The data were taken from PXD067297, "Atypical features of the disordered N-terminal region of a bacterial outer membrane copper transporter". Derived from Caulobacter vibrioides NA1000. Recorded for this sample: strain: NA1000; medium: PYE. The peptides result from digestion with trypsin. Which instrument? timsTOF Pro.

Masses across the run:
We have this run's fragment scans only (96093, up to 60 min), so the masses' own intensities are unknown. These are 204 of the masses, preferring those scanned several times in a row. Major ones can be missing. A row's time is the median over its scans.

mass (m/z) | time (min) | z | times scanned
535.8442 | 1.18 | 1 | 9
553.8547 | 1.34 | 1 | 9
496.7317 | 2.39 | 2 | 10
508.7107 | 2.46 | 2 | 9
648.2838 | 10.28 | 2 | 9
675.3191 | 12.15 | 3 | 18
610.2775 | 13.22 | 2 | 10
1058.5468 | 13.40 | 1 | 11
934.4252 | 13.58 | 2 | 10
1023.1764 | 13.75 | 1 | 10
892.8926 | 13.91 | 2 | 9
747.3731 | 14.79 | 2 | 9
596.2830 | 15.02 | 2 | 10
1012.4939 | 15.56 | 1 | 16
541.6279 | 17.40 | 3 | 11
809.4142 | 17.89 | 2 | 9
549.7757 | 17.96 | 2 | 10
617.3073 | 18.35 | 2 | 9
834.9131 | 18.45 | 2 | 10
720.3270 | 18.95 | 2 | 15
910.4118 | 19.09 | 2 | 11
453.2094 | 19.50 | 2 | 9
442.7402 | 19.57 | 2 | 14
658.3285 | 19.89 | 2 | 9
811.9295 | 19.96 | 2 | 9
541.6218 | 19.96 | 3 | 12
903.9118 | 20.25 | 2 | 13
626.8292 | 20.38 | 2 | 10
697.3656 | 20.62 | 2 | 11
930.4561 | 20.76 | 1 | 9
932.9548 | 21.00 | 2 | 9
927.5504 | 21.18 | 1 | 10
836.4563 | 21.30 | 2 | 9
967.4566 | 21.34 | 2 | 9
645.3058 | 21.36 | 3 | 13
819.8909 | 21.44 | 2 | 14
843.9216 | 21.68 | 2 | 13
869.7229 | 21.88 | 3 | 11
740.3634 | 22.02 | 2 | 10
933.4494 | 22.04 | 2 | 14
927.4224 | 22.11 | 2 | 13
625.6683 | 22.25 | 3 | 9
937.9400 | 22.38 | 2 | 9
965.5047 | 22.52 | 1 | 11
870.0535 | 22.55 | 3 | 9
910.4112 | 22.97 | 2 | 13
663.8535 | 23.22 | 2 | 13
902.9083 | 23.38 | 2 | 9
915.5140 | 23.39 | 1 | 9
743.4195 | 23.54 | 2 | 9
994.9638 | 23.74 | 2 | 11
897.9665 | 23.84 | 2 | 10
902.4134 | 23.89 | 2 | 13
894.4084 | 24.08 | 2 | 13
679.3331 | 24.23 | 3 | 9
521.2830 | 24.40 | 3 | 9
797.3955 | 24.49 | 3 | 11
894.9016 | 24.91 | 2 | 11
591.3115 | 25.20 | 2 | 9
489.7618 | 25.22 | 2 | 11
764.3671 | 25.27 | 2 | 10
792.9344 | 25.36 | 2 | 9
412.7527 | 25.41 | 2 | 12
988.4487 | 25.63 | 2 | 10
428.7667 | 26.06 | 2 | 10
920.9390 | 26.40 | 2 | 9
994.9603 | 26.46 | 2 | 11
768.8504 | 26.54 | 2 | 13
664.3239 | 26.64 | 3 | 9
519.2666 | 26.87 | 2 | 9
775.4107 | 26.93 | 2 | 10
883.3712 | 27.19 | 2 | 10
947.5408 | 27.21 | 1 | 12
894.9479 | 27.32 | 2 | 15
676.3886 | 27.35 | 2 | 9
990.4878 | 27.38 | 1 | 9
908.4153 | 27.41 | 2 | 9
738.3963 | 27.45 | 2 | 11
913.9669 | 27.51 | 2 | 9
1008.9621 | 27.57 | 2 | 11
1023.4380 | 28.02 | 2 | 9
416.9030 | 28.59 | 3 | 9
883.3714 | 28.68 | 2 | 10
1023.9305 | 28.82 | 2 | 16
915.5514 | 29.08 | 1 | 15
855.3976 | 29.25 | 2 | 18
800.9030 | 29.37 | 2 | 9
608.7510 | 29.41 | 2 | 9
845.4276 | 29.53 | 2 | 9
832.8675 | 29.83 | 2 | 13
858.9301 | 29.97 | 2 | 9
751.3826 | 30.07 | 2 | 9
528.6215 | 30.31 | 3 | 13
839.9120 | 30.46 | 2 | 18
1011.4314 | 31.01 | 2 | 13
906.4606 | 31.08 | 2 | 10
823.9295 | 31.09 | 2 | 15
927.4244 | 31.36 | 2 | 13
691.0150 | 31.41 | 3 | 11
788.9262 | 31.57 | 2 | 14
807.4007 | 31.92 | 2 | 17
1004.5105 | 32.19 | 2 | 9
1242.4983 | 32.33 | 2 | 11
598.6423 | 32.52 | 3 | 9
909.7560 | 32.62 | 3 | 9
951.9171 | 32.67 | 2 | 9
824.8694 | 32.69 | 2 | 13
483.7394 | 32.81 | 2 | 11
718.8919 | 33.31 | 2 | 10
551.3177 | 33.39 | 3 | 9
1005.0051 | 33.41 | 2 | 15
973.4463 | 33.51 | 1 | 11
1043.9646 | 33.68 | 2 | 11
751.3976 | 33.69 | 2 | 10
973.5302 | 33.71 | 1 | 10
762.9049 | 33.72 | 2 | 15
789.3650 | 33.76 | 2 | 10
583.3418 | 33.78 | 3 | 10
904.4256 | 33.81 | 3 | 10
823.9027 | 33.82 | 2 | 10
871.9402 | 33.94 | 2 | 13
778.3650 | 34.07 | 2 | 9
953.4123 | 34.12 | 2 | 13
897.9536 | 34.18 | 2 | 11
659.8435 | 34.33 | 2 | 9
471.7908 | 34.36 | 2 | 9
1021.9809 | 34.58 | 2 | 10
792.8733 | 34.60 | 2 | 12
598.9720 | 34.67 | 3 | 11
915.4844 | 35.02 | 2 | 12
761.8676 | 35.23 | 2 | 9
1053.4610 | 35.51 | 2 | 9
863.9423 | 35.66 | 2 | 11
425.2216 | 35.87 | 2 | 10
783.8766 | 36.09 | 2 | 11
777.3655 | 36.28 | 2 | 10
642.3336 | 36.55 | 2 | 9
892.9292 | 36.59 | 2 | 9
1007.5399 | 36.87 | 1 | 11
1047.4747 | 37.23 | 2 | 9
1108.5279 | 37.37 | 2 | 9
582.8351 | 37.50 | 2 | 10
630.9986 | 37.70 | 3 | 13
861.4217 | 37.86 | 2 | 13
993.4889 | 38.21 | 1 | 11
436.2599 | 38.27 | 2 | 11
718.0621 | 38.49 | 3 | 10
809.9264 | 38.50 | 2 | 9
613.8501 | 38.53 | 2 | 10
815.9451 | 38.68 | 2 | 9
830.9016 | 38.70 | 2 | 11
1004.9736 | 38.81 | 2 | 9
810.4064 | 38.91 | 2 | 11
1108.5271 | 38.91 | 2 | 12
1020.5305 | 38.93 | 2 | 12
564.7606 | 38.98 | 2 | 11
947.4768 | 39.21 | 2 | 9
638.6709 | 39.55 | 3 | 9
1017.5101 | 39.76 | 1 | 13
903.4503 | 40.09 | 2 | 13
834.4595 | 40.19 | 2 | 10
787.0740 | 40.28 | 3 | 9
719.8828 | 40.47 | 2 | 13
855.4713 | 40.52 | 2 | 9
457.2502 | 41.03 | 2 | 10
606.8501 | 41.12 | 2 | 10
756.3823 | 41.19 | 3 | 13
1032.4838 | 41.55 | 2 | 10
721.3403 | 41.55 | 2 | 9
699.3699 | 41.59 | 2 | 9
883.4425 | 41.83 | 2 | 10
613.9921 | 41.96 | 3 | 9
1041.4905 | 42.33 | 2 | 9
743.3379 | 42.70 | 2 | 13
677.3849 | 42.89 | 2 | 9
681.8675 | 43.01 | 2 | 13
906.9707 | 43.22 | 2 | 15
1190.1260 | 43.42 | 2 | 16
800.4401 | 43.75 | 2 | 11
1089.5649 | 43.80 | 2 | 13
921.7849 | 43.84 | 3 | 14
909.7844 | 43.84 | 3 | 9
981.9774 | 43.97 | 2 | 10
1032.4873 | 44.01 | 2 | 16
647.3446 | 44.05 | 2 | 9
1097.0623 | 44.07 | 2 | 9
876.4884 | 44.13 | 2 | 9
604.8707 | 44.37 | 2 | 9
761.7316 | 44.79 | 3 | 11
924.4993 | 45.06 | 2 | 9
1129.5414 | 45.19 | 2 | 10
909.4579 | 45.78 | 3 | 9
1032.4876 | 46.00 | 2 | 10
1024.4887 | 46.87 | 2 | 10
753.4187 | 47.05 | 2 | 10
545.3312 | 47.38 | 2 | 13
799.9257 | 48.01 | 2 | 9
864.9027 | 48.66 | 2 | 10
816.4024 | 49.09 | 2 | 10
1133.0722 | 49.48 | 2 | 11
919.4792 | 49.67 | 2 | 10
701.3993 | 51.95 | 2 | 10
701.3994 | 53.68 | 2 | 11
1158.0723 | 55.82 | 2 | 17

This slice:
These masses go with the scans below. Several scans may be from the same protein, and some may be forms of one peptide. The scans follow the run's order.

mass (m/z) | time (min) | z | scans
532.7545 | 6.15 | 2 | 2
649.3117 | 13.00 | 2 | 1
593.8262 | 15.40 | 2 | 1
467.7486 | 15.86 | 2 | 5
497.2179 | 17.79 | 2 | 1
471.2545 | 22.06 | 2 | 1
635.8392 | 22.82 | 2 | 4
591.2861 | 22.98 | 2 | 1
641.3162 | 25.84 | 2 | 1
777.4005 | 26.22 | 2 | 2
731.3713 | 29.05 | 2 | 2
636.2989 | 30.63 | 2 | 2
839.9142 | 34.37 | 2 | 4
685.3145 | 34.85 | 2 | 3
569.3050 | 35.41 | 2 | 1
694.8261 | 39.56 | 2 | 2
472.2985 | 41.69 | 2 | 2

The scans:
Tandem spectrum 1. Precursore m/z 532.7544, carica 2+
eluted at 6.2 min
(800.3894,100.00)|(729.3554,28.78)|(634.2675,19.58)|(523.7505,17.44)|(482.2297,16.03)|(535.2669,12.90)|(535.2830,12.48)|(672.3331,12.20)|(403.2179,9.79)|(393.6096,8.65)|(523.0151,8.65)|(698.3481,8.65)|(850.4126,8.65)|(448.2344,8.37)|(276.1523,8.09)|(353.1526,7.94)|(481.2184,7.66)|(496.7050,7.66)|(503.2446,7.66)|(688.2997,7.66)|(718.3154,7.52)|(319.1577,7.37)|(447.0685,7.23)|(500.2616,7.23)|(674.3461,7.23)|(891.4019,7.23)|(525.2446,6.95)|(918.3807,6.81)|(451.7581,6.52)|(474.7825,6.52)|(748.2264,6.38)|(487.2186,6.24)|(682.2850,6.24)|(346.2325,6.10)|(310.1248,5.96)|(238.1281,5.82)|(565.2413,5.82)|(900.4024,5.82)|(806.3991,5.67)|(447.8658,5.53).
Match: TYAGHSTAEK
Match probability: 0.99
From: Methylmalonyl-CoA mutase MeaA-like protein (CCNA_03177, A0A0H3CCK3)
Peaks accounted for: y2 (276.15), y4 (448.23), y9++ (482.23), p-H2O++ (523.75), y5 (535.27), y6 (672.33), b7 (718.32), y7 (729.36), y8 (800.39), b9-H2O (900.40), b9 (918.38)

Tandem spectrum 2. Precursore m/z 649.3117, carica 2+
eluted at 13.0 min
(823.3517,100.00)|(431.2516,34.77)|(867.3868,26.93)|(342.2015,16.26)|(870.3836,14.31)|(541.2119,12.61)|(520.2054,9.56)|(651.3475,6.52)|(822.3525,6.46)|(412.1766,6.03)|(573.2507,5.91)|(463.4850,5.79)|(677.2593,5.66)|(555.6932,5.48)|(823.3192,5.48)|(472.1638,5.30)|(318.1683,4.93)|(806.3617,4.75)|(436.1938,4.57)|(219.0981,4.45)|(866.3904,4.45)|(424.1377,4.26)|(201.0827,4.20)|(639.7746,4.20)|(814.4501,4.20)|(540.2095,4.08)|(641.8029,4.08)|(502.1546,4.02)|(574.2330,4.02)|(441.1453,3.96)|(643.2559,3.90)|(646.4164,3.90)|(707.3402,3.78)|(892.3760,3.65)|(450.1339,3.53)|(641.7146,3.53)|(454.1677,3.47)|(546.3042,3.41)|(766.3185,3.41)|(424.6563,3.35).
Match: unassigned

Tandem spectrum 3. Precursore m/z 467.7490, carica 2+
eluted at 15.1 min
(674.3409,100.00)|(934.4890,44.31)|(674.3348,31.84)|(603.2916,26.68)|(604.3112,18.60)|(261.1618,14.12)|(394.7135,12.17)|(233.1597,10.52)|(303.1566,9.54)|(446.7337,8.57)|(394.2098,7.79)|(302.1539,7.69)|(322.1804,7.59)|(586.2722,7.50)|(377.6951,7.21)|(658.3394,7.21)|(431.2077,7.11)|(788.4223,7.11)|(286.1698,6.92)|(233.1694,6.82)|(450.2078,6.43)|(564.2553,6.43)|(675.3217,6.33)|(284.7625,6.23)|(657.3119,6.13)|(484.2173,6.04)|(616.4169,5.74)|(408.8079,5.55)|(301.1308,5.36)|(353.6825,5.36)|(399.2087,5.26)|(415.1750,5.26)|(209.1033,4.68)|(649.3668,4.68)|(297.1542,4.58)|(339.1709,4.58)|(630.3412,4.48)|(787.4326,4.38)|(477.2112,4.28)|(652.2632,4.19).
Match: FLAHYQR
Match probability: 0.35
From: Nucleoside/nucleotide kinase (CCNA_03004, A0A0H3CC04), if the peptide is right
Peaks accounted for: a2 (233.17), b2 (261.16), y4++ (302.15), y6++ (394.21), y4-NH3 (586.27), y4 (603.29), y5-NH3 (657.31), y5 (674.33), y6 (787.43), p (934.49)

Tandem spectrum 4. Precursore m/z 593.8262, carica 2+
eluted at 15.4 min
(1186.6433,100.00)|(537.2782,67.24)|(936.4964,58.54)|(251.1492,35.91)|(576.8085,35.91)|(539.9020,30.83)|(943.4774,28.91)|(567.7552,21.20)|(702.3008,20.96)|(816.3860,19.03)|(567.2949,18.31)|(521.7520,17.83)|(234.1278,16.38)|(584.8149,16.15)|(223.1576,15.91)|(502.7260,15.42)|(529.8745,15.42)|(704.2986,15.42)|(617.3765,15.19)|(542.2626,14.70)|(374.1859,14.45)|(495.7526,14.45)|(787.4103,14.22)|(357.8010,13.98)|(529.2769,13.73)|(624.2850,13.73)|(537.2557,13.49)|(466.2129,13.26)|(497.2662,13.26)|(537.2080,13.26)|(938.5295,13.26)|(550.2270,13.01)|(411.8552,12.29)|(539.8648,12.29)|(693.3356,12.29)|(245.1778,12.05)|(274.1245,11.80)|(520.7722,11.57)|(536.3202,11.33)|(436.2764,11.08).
Match: LHALC(cam)GYKPK
Match probability: 0.90
From: UDP-N-acetylglucosamine 4-epimerase (CCNA_02463, A0A0H3CC61)
Peaks accounted for: a2 (223.16), b2 (251.15), b9++ (520.77), y9++ (537.28), p-H2O++ (584.81), y8 (936.50), b8 (943.48)

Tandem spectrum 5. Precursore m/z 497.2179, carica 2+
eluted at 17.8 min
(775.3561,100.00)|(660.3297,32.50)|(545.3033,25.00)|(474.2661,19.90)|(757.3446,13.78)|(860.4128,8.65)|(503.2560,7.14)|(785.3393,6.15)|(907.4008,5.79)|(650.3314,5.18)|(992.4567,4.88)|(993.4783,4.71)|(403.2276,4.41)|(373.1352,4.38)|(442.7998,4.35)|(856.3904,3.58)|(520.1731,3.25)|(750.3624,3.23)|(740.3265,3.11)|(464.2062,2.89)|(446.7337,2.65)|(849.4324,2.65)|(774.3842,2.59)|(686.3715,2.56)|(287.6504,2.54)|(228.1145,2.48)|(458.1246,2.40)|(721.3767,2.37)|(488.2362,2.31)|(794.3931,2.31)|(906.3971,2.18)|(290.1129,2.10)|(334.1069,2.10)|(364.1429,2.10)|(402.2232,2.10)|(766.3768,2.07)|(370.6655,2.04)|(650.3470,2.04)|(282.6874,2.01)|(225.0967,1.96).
Match: SMDDAALDR
Match probability: 0.99
From: Nucleoside/nucleotide kinase (CCNA_03004, A0A0H3CC04)
Peaks accounted for: b3 (334.11), internal DDAA (373.14), y3 (403.23), y4 (474.27), b5 (520.17), y5 (545.30), y6 (660.33), y7-H2O (757.34), y7 (775.36), y8 (906.40)

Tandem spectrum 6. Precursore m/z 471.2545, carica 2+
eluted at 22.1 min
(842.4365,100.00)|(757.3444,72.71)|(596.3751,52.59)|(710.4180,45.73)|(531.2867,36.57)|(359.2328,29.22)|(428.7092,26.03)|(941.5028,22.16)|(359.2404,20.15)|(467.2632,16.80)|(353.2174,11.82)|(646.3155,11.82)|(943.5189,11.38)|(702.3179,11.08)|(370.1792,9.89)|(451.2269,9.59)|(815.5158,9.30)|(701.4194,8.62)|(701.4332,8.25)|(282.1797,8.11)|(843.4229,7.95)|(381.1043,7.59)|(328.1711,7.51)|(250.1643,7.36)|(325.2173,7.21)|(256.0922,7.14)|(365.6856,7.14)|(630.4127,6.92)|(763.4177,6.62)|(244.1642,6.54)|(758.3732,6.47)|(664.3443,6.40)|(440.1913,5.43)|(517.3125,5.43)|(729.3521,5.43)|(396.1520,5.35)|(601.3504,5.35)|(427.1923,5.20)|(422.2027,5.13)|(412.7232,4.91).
Match: not identified

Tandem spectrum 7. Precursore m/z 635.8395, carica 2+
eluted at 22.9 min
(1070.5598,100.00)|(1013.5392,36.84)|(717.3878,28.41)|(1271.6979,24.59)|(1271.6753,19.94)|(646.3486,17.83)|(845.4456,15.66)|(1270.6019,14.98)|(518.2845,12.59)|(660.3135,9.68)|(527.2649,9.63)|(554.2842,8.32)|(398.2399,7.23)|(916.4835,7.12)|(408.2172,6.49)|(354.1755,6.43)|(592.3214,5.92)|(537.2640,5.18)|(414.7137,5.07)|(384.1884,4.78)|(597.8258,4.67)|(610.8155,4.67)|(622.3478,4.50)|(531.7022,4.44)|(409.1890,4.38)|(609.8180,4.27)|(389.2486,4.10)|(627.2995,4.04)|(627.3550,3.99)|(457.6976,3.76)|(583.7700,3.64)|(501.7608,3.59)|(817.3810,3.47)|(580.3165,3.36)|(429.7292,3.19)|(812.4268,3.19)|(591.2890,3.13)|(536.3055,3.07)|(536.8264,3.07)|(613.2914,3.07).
Match: unassigned

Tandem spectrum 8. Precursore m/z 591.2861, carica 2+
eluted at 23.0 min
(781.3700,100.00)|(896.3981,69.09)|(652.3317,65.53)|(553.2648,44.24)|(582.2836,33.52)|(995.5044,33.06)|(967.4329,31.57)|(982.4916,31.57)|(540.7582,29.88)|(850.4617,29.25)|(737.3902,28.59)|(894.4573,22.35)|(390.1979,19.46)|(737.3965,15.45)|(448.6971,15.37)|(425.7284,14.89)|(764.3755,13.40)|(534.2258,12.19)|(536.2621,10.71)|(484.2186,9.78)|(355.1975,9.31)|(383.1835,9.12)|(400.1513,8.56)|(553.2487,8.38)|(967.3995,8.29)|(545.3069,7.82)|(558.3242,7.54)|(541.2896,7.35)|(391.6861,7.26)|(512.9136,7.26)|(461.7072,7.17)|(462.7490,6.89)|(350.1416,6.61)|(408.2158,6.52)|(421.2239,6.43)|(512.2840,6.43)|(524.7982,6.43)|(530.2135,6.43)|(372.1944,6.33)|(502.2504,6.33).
Match: GETIEVYGEGK
Match probability: 0.99
From: UDP-N-acetylglucosamine 4-epimerase (CCNA_02463, A0A0H3CC61)
Peaks accounted for: y4 (390.20), y5 (553.26), p-H2O++ (582.28), y6 (652.33), y7 (781.37), y8 (894.46), y9 (995.50)

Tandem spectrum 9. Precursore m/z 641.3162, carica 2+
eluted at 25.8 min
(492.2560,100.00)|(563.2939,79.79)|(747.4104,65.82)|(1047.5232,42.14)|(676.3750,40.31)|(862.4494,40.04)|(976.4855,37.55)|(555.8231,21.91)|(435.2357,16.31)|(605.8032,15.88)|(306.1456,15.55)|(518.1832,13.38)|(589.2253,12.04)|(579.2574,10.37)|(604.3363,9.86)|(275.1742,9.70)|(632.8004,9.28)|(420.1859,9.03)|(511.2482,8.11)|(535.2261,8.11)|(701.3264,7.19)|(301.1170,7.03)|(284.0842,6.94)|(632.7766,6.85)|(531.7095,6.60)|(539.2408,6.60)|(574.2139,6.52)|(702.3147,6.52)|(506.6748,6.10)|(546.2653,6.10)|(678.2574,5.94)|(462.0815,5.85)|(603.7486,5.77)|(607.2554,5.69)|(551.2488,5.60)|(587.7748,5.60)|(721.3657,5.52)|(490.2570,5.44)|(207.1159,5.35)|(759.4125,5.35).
Match: AYANDALAGPYR
Match probability: 0.99
From: Nucleoside/nucleotide kinase (CCNA_03004, A0A0H3CC04)
Peaks accounted for: a2 (207.12), internal AND (301.12), b3 (306.15), b4 (420.19), y3 (435.24), y4 (492.26), b5-NH3 (518.18), y5-NH3 (546.27), y5 (563.29), b6-NH3 (589.23), y11++ (605.80), p-NH3++ (632.80), y6 (676.38), b7-H2O (701.33), b7-NH3 (702.31), y7 (747.41), y8 (862.45), y9 (976.49), y10 (1047.52)

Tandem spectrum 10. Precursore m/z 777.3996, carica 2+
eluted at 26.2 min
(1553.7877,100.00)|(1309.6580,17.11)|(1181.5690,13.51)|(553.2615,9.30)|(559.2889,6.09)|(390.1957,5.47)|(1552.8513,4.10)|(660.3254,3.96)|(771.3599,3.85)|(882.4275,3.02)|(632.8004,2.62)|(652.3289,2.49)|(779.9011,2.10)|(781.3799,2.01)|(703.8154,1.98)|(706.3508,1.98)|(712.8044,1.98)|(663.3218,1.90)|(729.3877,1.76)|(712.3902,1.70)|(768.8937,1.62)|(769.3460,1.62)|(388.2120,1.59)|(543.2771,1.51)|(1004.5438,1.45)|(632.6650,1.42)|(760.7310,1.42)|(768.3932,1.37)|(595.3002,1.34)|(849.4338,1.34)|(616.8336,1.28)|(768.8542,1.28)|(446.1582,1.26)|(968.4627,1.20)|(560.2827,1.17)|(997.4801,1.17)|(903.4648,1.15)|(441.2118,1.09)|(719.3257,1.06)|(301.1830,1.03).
Against scan 8, the neutral mass is about 372.23 Da heavier. Shared peaks include scan 8's y4, y5, y6 and y7.
Match: MLKGETIEVYGEGK
Match probability: 0.99
From: UDP-N-acetylglucosamine 4-epimerase (CCNA_02463, A0A0H3CC61)
Peaks accounted for: y4 (390.20), y5 (553.26), b5 (559.29), y6 (652.33), b6 (660.33), p-H2O++ (768.39), p-NH3++ (768.89), y7 (781.38), y11 (1181.57), y12 (1309.66), p (1553.79)

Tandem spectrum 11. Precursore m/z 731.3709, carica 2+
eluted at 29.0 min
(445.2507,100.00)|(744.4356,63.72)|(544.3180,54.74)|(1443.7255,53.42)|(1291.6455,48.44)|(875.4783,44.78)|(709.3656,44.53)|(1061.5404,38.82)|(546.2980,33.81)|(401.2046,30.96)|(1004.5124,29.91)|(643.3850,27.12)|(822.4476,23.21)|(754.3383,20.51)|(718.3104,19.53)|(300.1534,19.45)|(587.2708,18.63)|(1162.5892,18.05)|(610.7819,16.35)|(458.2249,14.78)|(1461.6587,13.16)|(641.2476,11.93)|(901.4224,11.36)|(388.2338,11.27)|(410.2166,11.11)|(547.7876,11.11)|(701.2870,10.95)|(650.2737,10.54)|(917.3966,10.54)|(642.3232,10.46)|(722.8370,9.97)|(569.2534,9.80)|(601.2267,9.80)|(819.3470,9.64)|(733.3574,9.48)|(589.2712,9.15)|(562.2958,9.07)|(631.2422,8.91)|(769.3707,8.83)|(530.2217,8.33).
Match: AVETGEMTVVGVNR
Match probability: 0.99
From: Methylmalonyl-CoA mutase MeaA-like protein (CCNA_03177, A0A0H3CCK3)
Peaks accounted for: b3 (300.15), y3 (388.23), b4 (401.20), y4 (445.25), b5 (458.22), y5 (544.32), b6-H2O (569.25), b6 (587.27), y6 (643.39), b7 (718.31), y7 (744.44), b8 (819.35), y8 (875.48), y9 (1004.51), y10 (1061.54), y11 (1162.59), y12 (1291.65)

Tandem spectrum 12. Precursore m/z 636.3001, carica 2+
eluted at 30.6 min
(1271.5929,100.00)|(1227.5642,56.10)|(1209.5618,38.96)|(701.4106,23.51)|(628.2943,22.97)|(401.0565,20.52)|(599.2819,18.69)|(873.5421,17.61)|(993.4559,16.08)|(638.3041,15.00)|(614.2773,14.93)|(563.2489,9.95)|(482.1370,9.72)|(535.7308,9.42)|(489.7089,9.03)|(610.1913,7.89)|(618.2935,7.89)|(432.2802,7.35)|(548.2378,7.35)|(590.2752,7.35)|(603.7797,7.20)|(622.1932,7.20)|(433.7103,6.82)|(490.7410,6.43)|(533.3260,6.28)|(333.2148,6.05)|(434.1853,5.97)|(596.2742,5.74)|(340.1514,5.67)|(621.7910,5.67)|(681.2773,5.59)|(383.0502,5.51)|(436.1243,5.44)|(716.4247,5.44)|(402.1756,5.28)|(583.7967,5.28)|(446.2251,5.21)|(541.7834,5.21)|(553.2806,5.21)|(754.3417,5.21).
Match: unknown

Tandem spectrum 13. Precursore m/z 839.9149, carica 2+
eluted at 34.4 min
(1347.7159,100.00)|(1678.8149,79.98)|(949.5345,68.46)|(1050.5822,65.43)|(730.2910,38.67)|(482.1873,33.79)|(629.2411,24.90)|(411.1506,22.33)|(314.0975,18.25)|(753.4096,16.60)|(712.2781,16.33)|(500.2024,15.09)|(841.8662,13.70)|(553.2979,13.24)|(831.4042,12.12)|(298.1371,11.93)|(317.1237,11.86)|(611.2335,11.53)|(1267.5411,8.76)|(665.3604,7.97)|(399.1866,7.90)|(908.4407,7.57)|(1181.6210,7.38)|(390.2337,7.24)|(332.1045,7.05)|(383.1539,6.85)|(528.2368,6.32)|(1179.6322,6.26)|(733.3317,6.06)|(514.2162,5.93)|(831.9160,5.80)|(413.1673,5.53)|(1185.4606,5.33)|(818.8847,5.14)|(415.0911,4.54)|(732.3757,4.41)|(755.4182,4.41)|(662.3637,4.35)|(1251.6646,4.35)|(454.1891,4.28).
Match: ESDPAETPVSLYAATK
Match probability: 0.90
From: UDP-N-acetylglucosamine 4-epimerase (CCNA_02463, A0A0H3CC61)
Peaks accounted for: internal PAE (298.14), b3-H2O (314.10), b3 (332.10), y4 (390.23), internal PAET (399.19), b4-H2O (411.15), internal DPAE (413.17), b5-H2O (482.19), b5 (500.20), y5 (553.30), b6-H2O (611.23), b6 (629.24), y13-H2O++ (665.36), b7-H2O (712.28), b7 (730.29), y7 (753.41), p-NH3++ (831.40), y9 (949.53), y10 (1050.58), y11 (1179.63), y13 (1347.72), p (1678.81)

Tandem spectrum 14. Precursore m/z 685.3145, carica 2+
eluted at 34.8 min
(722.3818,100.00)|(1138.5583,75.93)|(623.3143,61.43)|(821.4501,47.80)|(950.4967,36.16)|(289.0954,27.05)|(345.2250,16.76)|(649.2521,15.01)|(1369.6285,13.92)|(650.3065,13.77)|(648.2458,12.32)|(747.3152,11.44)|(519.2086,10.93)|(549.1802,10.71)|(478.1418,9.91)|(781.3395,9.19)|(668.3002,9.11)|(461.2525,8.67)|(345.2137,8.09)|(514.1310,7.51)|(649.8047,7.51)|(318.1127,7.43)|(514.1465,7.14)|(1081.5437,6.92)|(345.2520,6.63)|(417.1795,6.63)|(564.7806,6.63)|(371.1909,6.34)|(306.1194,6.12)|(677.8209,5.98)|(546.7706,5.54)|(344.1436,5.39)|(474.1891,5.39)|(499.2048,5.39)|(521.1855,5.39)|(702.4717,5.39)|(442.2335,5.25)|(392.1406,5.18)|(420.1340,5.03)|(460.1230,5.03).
Match: AC(cam)GMEVVYDGIR
Match probability: 0.99
From: Methylmalonyl-CoA mutase MeaA-like protein (CCNA_03177, A0A0H3CCK3)
Peaks accounted for: b3 (289.10), internal GME (318.11), y3 (345.23), a4 (392.14), internal GMEV (417.18), b4 (420.13), y4-H2O (442.23), internal C(cam)GME (478.14), a5 (521.19), b5 (549.18), y5 (623.31), b6 (648.25), y11++ (649.80), y6 (722.38), b7 (747.32), y7 (821.45), y8 (950.50), y9 (1081.54), y10 (1138.56), p (1369.63)

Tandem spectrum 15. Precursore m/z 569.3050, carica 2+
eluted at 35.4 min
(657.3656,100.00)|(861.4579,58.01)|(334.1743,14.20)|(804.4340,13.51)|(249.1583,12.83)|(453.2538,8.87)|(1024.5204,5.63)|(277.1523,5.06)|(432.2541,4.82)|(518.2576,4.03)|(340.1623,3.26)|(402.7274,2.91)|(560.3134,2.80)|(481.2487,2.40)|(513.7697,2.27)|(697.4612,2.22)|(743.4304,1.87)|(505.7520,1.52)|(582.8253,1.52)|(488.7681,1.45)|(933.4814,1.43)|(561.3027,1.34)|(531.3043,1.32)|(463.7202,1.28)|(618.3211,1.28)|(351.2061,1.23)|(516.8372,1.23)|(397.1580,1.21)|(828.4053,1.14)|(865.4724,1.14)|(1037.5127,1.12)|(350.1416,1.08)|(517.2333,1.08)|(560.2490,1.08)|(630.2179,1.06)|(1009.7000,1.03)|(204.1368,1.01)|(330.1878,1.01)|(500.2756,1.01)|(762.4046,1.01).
Match: LYGFPQSGLR
Match probability: 0.99
From: UDP-N-acetylglucosamine 4-epimerase (CCNA_02463, A0A0H3CC61)
Peaks accounted for: a2 (249.16), b2 (277.15), b3 (334.17), y7++ (402.73), y4 (432.25), b4 (481.25), y5 (560.31), y6 (657.37), y7 (804.43), y8 (861.46), y9 (1024.52)

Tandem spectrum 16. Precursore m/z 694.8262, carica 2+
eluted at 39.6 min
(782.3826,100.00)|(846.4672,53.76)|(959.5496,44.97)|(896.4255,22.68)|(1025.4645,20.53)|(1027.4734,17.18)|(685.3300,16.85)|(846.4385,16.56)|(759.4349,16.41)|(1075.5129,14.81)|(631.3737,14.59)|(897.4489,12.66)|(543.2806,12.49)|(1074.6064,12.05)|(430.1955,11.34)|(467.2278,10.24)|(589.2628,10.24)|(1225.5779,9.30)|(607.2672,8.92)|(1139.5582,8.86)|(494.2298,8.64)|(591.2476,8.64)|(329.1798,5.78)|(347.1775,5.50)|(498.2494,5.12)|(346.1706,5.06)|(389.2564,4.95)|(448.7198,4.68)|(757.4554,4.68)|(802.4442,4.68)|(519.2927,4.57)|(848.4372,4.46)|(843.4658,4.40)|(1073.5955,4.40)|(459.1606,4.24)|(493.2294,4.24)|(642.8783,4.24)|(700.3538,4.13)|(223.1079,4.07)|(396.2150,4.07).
Match: YSIENPFAYER
Match probability: 0.99
From: UDP-N-acetylglucosamine 4-epimerase (CCNA_02463, A0A0H3CC61)
Peaks accounted for: a2 (223.11), b3-H2O (346.17), y7++ (448.72), y3 (467.23), b4 (493.23), b5-H2O (589.26), b5 (607.27), y5 (685.33), y6 (782.38), y7 (896.43), y8 (1025.46), y10 (1225.58)
Looks chimeric with: SDLNLSQIETIR (2+), giving b4 (430.20), b5 (543.28), y5 (631.37), y6 (759.43), y7 (846.47), y8 (959.55), y9 (1073.60)

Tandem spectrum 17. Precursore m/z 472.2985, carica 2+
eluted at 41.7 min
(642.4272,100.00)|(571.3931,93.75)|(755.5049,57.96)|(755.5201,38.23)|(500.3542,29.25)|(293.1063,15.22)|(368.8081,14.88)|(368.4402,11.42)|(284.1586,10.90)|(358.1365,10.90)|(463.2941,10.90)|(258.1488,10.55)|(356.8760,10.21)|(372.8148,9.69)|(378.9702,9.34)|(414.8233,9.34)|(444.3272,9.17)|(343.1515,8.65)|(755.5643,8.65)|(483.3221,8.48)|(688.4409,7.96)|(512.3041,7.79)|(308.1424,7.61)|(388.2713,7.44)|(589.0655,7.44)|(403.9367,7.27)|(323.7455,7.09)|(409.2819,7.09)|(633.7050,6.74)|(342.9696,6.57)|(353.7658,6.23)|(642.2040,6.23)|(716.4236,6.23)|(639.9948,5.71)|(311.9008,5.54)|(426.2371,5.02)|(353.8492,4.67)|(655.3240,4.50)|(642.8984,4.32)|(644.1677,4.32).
Match: STLAALLVR
Match probability: 0.99
From: Nucleoside/nucleotide kinase (CCNA_03004, A0A0H3CC04)
Peaks accounted for: b3-H2O (284.16), b5-H2O (426.24), p-H2O++ (463.29), y4-NH3 (483.32), y4 (500.35), y5 (571.39), y6 (642.43), y7 (755.52)

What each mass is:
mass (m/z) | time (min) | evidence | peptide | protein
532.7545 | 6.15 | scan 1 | TYAGHSTAEK | Methylmalonyl-CoA mutase MeaA-like protein (A0A0H3CCK3)
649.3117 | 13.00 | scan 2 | not assigned | -
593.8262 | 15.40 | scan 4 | LHALC(cam)GYKPK | UDP-N-acetylglucosamine 4-epimerase (A0A0H3CC61)
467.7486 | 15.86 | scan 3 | FLAHYQR (only a guess) | Nucleoside/nucleotide kinase (A0A0H3CC04), if the peptide is right
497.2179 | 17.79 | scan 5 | SMDDAALDR | Nucleoside/nucleotide kinase (A0A0H3CC04)
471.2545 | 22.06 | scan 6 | not assigned | -
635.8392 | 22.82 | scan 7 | not assigned | -
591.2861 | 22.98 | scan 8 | GETIEVYGEGK | UDP-N-acetylglucosamine 4-epimerase (A0A0H3CC61)
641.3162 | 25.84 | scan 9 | AYANDALAGPYR | Nucleoside/nucleotide kinase (A0A0H3CC04)
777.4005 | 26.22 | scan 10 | MLKGETIEVYGEGK | UDP-N-acetylglucosamine 4-epimerase (A0A0H3CC61)
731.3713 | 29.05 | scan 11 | AVETGEMTVVGVNR | Methylmalonyl-CoA mutase MeaA-like protein (A0A0H3CCK3)
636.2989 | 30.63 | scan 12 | not assigned | -
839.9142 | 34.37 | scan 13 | ESDPAETPVSLYAATK | UDP-N-acetylglucosamine 4-epimerase (A0A0H3CC61)
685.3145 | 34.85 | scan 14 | AC(cam)GMEVVYDGIR | Methylmalonyl-CoA mutase MeaA-like protein (A0A0H3CCK3)
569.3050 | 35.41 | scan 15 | LYGFPQSGLR | UDP-N-acetylglucosamine 4-epimerase (A0A0H3CC61)
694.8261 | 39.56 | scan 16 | YSIENPFAYER | UDP-N-acetylglucosamine 4-epimerase (A0A0H3CC61)
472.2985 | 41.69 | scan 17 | STLAALLVR | Nucleoside/nucleotide kinase (A0A0H3CC04)

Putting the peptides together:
- Scans 1, 11 and 14: 3 peptides of Methylmalonyl-CoA mutase MeaA-like protein (CCNA_03177, A0A0H3CCK3). These scans cover residues 18-27, 392-405 and 554-565 of its 662 residues.
- Scans 4, 8, 10, 13, 15 and 16: 6 peptides of UDP-N-acetylglucosamine 4-epimerase (CCNA_02463, A0A0H3CC61). These scans cover residues 94-104, 146-161, 174-183, 205-218 and 296-305 of its 324 residues.
- Scans 5, 9 and 17: 3 peptides of Nucleoside/nucleotide kinase (CCNA_03004, A0A0H3CC04). These scans cover residues 64-72, 198-209 and 254-262 of its 300 residues. Scan 3 may belong here too.